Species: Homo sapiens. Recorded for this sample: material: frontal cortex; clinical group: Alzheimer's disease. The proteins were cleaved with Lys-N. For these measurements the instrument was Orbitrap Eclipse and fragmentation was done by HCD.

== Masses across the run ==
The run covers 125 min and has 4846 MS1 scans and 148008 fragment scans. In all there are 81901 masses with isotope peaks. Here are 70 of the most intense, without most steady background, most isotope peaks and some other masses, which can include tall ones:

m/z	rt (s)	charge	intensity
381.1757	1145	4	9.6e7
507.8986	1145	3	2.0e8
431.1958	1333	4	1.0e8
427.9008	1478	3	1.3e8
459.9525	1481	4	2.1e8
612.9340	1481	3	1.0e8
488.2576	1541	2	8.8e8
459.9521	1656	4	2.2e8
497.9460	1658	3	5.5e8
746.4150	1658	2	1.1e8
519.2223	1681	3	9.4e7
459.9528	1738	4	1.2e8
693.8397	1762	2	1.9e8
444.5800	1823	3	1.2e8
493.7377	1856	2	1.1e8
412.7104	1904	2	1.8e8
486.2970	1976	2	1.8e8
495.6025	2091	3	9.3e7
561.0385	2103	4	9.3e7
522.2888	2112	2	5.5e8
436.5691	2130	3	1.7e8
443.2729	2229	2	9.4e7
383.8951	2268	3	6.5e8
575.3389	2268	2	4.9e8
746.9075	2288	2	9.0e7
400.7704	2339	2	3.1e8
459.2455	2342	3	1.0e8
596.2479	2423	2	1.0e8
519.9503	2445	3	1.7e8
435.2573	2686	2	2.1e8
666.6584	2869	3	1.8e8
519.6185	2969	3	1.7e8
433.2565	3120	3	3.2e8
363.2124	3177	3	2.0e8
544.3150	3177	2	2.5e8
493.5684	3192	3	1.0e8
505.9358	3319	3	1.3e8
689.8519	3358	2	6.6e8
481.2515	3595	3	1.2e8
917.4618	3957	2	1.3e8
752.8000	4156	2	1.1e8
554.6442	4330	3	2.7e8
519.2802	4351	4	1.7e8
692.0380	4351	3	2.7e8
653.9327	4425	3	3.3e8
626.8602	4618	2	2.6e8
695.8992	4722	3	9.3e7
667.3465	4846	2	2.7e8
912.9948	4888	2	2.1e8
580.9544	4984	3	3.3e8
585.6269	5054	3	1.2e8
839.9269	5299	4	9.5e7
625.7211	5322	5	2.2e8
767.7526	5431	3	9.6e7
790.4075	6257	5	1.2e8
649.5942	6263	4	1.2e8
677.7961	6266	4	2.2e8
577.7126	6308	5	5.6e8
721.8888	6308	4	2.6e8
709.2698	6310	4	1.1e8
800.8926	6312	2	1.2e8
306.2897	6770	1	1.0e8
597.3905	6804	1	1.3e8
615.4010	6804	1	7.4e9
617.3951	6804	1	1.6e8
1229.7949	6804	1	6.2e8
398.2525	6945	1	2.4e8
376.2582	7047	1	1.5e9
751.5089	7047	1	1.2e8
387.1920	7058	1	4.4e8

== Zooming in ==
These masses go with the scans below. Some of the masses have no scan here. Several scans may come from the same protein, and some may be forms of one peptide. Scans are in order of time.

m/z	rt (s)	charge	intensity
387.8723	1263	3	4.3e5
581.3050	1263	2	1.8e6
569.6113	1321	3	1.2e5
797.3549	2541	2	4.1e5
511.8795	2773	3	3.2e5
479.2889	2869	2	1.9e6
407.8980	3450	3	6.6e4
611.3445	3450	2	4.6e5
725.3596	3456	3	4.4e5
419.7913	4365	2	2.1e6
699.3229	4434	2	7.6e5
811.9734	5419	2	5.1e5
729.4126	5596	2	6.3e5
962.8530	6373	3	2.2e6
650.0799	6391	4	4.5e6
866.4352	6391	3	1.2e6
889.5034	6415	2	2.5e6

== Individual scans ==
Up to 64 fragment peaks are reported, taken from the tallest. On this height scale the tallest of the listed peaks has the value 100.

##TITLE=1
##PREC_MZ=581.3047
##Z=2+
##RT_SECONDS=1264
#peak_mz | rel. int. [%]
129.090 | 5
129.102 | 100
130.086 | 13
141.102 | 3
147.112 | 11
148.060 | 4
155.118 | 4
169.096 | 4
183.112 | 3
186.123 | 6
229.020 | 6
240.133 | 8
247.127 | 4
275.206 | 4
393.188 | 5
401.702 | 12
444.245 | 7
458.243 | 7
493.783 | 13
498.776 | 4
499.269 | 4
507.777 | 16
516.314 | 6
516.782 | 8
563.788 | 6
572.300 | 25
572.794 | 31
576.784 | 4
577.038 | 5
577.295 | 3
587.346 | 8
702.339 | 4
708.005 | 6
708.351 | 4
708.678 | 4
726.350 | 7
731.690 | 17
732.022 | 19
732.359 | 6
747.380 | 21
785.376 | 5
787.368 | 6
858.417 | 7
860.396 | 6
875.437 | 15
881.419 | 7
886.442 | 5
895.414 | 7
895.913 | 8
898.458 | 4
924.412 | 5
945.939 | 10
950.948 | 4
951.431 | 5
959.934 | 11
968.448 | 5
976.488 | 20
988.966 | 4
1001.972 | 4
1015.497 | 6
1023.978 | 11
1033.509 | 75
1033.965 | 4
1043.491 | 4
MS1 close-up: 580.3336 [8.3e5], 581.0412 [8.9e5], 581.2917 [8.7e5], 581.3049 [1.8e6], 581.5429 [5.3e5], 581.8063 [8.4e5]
Fragment ions:
- y1, 148.060
- y2, 247.127
- y4, 516.314
- y5, 587.346
- y6, 747.380
- y7, 875.437
- y8, 976.488
- y9, 1033.509
- b2, 186.123
- b7++, 401.702
- b8++, 458.243
- b9++, 507.777
- y7-NH3, 858.417
- y9-H2O, 1015.497
- b2-NH3, 169.096
- b7-NH3, 785.376
- b7-NH3++, 393.188
- b8-NH3, 898.458
- b9-H2O++, 498.776
- b9-NH3++, 499.269
- precursor-H2O++, 572.300
- precursor-NH3++, 572.794
Sequence: KGTQC[Carbamidomethyl]ARIVE (prob. 99%)
Protein: UMP-CMP kinase (CMPK1, P30085)

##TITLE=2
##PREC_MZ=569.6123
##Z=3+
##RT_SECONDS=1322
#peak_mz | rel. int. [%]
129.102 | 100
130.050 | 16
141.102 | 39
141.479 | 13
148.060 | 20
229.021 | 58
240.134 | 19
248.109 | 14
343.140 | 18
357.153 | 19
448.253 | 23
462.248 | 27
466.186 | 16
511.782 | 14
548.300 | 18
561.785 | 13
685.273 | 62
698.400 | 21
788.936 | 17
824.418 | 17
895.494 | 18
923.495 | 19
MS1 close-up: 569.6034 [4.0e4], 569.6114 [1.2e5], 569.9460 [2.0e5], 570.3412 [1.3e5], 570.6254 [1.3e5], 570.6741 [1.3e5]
Fragment ions:
- y3, 357.153
- y6, 685.273
- y6++, 343.140
- b7, 824.418
- b8, 923.495
- b8++, 462.248
- b9++, 511.782
- b2-NH3, 240.134
- a8, 895.494
- internal PAC[Carbamidomethyl]H, 466.186
Sequence: KQRC[Carbamidomethyl]PPGVVPAC[Carbamidomethyl]HNS (prob. 90%)
Protein: Fatty acid synthase (FASN, P49327)

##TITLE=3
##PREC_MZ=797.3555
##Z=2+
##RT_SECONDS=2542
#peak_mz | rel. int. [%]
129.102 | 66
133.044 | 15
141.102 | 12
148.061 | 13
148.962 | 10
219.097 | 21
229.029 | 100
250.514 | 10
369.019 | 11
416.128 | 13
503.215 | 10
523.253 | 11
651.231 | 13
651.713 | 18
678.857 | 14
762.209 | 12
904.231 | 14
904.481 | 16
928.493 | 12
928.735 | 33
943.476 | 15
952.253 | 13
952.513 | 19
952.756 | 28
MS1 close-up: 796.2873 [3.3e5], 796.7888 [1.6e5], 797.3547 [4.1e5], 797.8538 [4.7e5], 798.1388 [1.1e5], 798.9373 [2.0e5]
Fragment ions:
- y1, 148.061
- y2, 219.097
- y6, 651.231
- b9, 943.476
- imm. C(cam), 133.044
Sequence: KIGLDTEGETC[Carbamidomethyl]GNAE (prob. 60%)
Protein: Uroporphyrinogen-III synthase (Mgu, P10746), if the peptide is right

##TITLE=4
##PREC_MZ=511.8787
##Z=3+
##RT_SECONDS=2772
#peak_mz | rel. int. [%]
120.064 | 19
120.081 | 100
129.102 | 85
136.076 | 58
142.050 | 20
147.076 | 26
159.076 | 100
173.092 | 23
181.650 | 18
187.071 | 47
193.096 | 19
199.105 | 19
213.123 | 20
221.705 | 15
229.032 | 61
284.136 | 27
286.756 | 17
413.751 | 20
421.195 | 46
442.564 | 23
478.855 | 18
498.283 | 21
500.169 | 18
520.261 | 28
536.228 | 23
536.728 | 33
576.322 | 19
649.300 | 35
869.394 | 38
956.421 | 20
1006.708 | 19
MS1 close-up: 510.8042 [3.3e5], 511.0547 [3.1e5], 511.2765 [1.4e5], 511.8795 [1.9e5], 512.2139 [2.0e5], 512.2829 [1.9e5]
Fragment ions: no assignments
Sequence: no reliable match

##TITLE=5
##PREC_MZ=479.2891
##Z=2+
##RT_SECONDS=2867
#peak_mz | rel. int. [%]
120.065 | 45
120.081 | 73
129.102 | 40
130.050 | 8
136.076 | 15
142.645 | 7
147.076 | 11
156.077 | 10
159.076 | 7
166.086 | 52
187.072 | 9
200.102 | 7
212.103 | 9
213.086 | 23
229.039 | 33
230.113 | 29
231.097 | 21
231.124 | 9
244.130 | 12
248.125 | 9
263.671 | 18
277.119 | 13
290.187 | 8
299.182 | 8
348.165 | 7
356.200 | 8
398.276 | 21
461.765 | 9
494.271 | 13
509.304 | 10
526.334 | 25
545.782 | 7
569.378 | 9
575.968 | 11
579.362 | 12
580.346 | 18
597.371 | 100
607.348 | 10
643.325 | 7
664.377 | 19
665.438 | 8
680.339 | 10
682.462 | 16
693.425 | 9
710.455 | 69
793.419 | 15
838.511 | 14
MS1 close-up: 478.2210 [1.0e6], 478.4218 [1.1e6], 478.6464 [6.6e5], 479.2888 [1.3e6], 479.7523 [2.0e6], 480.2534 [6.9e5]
Fragment ions:
- y1, 120.065
- y2, 248.125
- b4, 398.276
- b5, 526.334
- b5++, 263.671
- b6, 597.371
- b7, 710.455
- b8, 838.511
- y2-H2O, 230.113
- y2-NH3, 231.097
- b5-NH3, 509.304
- b6-H2O, 579.362
- b6-NH3, 580.346
- b6-H2O++, 290.187
- b7-NH3, 693.425
- a6, 569.378
- a7, 682.462
- internal QA, 200.102
Sequence: KGLVQALQT (prob. 99%)
Protein: Fatty acid synthase (FASN, P49327)

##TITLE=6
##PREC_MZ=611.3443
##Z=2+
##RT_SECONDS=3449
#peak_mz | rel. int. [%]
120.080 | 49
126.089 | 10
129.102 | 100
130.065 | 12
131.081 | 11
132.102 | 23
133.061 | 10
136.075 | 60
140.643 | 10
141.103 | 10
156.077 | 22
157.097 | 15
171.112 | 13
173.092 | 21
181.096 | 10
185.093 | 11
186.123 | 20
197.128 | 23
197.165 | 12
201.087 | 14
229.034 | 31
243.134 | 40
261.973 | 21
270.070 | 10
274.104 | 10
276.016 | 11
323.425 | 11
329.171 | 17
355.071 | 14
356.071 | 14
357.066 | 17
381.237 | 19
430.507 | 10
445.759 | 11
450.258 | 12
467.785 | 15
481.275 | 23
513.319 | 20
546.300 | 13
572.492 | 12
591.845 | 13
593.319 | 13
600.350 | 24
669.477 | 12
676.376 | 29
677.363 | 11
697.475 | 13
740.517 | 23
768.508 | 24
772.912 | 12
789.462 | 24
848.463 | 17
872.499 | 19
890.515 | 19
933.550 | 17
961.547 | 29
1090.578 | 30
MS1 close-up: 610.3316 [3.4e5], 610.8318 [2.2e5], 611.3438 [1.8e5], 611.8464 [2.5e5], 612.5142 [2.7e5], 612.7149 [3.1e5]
Fragment ions:
- y1, 132.102
- b4, 513.319
- b5, 676.376
- b6, 789.462
- b7, 890.515
- b7++, 445.759
- b8, 961.547
- b8++, 481.275
- b9, 1090.578
- y2-H2O, 243.134
- b7-H2O, 872.499
- a8, 933.550
- imm. Y, 136.075
Sequence: KRLDYITAEI (prob. 99%)
Protein: Prefoldin subunit 6 (PFDN6, O15212)

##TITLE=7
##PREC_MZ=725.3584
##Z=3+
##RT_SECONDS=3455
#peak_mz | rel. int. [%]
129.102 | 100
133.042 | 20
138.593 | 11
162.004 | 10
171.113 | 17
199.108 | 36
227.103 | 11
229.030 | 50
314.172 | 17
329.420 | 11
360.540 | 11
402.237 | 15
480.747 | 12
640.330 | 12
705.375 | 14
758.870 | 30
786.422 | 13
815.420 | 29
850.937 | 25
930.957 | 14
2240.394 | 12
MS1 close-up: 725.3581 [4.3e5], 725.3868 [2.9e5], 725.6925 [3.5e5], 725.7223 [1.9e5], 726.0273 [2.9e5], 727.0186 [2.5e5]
Fragment ions:
- y3, 314.172
- b7, 786.422
- b14++, 758.870
- b15++, 815.420
- b16++, 850.937
- b17++, 930.957
- y2-H2O, 199.108
- imm. C(cam), 133.042
Sequence: KLQELSSKADEASELAC[Carbamidomethyl]PTP (prob. 90%)
Protein: Fatty acid synthase (FASN, P49327)

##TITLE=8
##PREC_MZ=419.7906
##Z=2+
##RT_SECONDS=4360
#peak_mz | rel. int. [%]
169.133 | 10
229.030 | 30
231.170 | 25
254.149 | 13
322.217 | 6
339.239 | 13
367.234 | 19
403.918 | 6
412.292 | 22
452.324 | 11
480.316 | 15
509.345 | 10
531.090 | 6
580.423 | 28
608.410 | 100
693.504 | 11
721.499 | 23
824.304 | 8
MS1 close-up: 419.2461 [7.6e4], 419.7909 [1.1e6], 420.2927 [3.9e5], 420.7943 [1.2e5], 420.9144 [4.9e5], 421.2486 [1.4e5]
Fragment ions:
- y2, 231.170
- b4, 412.292
- b5, 509.345
- b6, 608.410
- b7, 721.499
- a7, 693.504
- internal GIPV, 367.234
Sequence: LKGIPVLV (prob. 80%)

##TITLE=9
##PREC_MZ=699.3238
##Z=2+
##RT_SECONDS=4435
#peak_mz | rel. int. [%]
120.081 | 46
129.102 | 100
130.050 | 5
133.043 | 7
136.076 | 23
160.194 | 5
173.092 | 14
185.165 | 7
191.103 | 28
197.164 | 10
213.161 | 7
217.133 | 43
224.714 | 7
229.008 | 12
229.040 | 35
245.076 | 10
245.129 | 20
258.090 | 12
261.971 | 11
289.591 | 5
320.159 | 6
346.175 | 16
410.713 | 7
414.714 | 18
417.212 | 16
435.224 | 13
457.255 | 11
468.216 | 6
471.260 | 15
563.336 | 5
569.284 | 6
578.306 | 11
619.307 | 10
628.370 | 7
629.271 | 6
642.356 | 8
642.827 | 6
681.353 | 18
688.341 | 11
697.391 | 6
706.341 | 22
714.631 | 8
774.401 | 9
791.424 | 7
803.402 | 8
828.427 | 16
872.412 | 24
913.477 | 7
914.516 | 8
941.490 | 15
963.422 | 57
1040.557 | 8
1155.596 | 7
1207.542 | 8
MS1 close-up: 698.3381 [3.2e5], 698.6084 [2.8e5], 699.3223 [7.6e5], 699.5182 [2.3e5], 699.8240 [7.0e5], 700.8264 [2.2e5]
Fragment ions:
- y2, 191.103
- y4, 435.224
- b5, 619.307
- b6, 706.341
- b7, 803.402
- b8, 963.422
- b10, 1207.542
- y2-H2O, 173.092
- y3-H2O, 320.159
- y4-H2O, 417.212
- internal PFT, 346.175
- imm. F, 120.081
- imm. C(cam), 133.043
Sequence: KIFDDSPC[Carbamidomethyl]PFTA (prob. 90%)
Protein: Choline transporter-like protein 2 (SLC44A2, Q8IWA5)

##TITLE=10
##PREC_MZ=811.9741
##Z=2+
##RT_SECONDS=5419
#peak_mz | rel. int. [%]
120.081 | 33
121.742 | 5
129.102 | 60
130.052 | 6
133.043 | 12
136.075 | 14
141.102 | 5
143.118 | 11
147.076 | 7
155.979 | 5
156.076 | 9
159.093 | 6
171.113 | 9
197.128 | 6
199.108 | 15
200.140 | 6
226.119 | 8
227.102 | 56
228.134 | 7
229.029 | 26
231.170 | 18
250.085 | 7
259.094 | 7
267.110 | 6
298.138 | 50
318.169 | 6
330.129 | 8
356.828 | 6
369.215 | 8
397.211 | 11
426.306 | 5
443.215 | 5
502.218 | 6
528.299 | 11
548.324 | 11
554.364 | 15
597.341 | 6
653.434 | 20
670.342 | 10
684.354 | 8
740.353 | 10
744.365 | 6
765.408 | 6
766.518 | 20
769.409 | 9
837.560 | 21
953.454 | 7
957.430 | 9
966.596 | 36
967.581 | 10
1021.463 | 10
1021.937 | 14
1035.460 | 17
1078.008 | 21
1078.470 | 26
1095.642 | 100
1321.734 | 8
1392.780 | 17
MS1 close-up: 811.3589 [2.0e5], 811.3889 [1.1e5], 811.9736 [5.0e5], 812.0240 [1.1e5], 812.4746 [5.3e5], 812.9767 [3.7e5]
Fragment ions:
- y2, 231.170
- y5, 528.299
- b4, 426.306
- b5, 554.364
- b6, 653.434
- b7, 766.518
- b8, 837.560
- b9, 966.596
- b10, 1095.642
- b10++, 548.324
- b12, 1321.734
- b13, 1392.780
- internal PEA, 298.138
- internal AEE, 330.129
- internal PEAV, 397.211
- internal LAEE, 443.215
Sequence: KVVVQVLAEEPEAVL (prob. 99%)
Protein: Fatty acid synthase (FASN, P49327)

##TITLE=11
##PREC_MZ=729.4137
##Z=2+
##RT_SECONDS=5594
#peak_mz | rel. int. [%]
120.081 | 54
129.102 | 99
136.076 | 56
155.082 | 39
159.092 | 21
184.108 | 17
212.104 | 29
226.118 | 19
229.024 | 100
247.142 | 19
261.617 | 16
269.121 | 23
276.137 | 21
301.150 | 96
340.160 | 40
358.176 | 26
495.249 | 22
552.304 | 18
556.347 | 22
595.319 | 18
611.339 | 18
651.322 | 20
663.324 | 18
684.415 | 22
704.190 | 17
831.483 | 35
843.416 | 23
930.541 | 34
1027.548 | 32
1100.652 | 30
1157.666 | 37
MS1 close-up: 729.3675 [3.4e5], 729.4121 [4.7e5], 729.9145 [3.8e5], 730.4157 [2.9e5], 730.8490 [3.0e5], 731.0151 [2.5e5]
Fragment ions:
- y4, 301.150
- y5, 358.176
- b2, 276.137
- b6, 684.415
- b7, 831.483
- b8, 930.541
- b10, 1100.652
- b11, 1157.666
- internal GGP, 212.104
- internal PGA, 226.118
- internal GGPG, 269.121
- internal PLVVF, 556.347
- imm. F, 120.081
Sequence: M[Oxidation]KPLVVFVLGGPGAG (prob. 90%)
Protein: UMP-CMP kinase (CMPK1, P30085)

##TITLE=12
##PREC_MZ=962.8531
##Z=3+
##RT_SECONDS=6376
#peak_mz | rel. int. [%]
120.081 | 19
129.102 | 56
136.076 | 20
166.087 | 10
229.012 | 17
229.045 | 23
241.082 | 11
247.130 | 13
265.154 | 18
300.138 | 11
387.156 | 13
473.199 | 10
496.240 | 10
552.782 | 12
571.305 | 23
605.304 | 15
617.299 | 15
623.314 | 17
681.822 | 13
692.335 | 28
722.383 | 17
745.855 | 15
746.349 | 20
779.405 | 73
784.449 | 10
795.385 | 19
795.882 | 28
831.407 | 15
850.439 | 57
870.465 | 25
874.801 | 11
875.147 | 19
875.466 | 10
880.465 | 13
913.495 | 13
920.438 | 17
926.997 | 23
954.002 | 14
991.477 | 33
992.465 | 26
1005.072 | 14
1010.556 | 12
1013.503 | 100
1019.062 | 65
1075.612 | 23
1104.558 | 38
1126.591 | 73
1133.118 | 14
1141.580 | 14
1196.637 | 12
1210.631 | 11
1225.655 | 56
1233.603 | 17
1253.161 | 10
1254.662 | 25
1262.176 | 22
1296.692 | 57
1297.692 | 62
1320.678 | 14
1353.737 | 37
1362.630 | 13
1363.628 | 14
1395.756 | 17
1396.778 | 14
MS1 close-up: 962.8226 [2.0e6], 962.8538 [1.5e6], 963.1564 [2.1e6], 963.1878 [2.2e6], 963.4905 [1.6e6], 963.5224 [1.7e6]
Fragment ions:
- y1, 166.087
- y2, 265.154
- y8, 850.439
- b7, 784.449
- b8, 913.495
- b10, 1141.580
- b10++, 571.305
- b11, 1254.662
- b12, 1353.737
- b15++, 870.465
- b16++, 926.997
- b18++, 1019.062
- b19++, 1075.612
- b20++, 1133.118
- b23++, 1262.176
- y6-NH3, 605.304
- b17-NH3++, 954.002
- b18-NH3++, 1010.556
- b22-NH3++, 1196.637
- b23-H2O++, 1253.161
- imm. F, 120.081
Sequence: KLEAQLTENNIVKEELALLDGSNVVF (prob. 99%)
Protein: Prefoldin subunit 6 (PFDN6, O15212)
Probable second peptide in the scan: KQGQYSPMAIEEQVAVIYAGVRGYLD/3 at m/z 962.49, with y2 247.130, y5 623.314, b6 692.335, y6 722.383, y7 779.405, y9 1013.503, y10 1126.591, y11 1225.655, y12 1296.692, b12 1362.630, y13 1395.756

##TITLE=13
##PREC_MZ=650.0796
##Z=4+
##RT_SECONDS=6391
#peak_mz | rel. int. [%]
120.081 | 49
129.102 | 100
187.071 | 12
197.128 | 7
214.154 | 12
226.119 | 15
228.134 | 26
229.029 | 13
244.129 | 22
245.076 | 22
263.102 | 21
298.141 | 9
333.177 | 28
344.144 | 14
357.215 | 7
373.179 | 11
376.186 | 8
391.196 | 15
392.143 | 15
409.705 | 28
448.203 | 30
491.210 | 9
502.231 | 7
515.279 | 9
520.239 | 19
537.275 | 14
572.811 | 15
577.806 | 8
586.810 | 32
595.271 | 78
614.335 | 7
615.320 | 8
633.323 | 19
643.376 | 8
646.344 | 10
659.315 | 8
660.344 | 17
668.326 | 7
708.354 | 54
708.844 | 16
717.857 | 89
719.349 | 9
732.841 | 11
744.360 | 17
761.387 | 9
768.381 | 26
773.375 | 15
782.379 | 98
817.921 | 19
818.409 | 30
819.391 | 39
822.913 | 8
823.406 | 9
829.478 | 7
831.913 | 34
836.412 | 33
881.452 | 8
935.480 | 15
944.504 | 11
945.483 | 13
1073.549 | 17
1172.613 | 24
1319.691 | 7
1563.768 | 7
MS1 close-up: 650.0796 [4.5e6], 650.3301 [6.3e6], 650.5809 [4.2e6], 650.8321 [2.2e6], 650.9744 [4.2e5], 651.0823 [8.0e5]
Fragment ions:
- y3, 333.177
- y4, 448.203
- y5, 595.271
- y5++, 298.141
- y6, 708.354
- y7, 836.412
- y8, 935.480
- b3, 357.215
- b5, 515.279
- b6, 643.376
- b8, 829.478
- b9, 944.504
- b10, 1073.549
- b10++, 537.275
- b11, 1172.613
- b11++, 586.810
- b12, 1319.691
- b12++, 660.344
- b13++, 717.857
- b14++, 782.379
- b15++, 831.913
- b16++, 881.452
- b17++, 945.483
- y2-H2O, 187.071
- y7-H2O, 818.409
- y7-NH3, 819.391
- y7-H2O++, 409.705
- b11-H2O++, 577.806
- b14-H2O++, 773.375
- b15-H2O++, 822.913
- b15-NH3++, 823.406
- internal VQ, 228.134
- internal DK, 244.129
- internal DE, 245.076
- internal FD, 263.102
- internal VDE, 344.144
- internal EVF, 376.186
- internal FDK, 391.196
- internal FDE, 392.143
- internal DEVF, 491.210
- internal FDKE, 520.239
- imm. F, 120.081
Sequence: KIDASKSVDEVFDEVVQIFDKEG (prob. 99%)
Protein: UMP-CMP kinase (CMPK1, P30085)

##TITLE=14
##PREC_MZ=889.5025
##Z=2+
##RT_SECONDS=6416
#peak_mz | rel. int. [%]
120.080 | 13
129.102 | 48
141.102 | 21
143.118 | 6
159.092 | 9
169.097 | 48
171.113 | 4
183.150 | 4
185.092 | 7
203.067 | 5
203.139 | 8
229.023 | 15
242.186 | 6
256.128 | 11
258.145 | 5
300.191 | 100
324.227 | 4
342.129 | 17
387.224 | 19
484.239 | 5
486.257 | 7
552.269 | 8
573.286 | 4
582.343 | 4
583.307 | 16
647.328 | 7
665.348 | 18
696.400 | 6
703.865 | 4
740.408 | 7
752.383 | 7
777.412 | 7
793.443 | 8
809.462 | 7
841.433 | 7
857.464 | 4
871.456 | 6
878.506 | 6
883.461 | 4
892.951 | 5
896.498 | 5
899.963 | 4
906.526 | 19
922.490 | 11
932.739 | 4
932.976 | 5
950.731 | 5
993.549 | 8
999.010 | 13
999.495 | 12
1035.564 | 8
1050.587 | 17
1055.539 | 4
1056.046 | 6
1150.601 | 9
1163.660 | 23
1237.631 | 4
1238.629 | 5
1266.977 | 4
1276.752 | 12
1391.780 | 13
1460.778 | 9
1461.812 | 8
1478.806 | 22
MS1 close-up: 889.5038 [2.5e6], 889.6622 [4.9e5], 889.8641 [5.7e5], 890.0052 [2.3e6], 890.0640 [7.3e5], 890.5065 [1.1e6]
Fragment ions:
- y2, 203.139
- y3, 300.191
- y4, 387.224
- b2, 242.186
- b5, 583.307
- b7, 793.443
- b8, 906.526
- b9, 993.549
- b10, 1050.587
- b11, 1163.660
- b11++, 582.343
- b12, 1276.752
- b13, 1391.780
- b13++, 696.400
- b14, 1478.806
- y5-H2O, 484.239
- internal PA-CO, 141.102
- internal GL-CO, 143.118
- internal PA, 169.097
- internal GL, 171.113
- internal SP, 185.092
- internal DS, 203.067
- internal SPA, 256.128
- internal LSG, 258.145
- internal PLL, 324.227
- internal PED, 342.129
- internal PEDPL, 552.269
- internal PEDPLL, 665.348
Sequence: KLPEDPLLSGLLDSPAL (prob. 99%)
Protein: Fatty acid synthase (FASN, P49327)

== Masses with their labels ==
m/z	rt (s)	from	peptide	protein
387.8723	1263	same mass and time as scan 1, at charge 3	KGTQC[Carbamidomethyl]ARIVE	CMPK1
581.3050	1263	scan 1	KGTQC[Carbamidomethyl]ARIVE	CMPK1
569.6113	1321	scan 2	KQRC[Carbamidomethyl]PPGVVPAC[Carbamidomethyl]HNS	FASN
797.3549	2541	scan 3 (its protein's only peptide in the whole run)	KIGLDTEGETC[Carbamidomethyl]GNAE (uncertain)	Mgu, if the peptide is right (rests on one peptide)
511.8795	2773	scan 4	unassigned	-
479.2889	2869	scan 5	KGLVQALQT	FASN
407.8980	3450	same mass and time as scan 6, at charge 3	KRLDYITAEI	PFDN6
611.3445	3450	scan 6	KRLDYITAEI	PFDN6
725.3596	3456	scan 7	KLQELSSKADEASELAC[Carbamidomethyl]PTP	FASN
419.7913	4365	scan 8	LKGIPVLV (uncertain)	-
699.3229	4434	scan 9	KIFDDSPC[Carbamidomethyl]PFTA	SLC44A2
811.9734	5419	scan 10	KVVVQVLAEEPEAVL	FASN
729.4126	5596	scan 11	M[Oxidation]KPLVVFVLGGPGAG	CMPK1
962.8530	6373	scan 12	KLEAQLTENNIVKEELALLDGSNVVF	PFDN6
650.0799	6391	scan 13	KIDASKSVDEVFDEVVQIFDKEG	CMPK1
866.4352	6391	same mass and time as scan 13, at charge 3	KIDASKSVDEVFDEVVQIFDKEG	CMPK1
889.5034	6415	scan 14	KLPEDPLLSGLLDSPAL	FASN

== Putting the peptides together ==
- Scans 1, 11 and 13: 3 peptides of UMP-CMP kinase (CMPK1, P30085). These scans cover residues 1-25 and 174-196 of its 196 residues.
- Scans 2, 5, 7, 10 and 14: 5 peptides of Fatty acid synthase (FASN, P49327). These scans cover residues 631-645, 1142-1150, 1208-1224, 1851-1865 and 2186-2205 of its 2511 residues.
- Scans 6 and 12: 2 peptides of Prefoldin subunit 6 (PFDN6, O15212). These scans cover residues 32-57 and 78-87 of its 129 residues.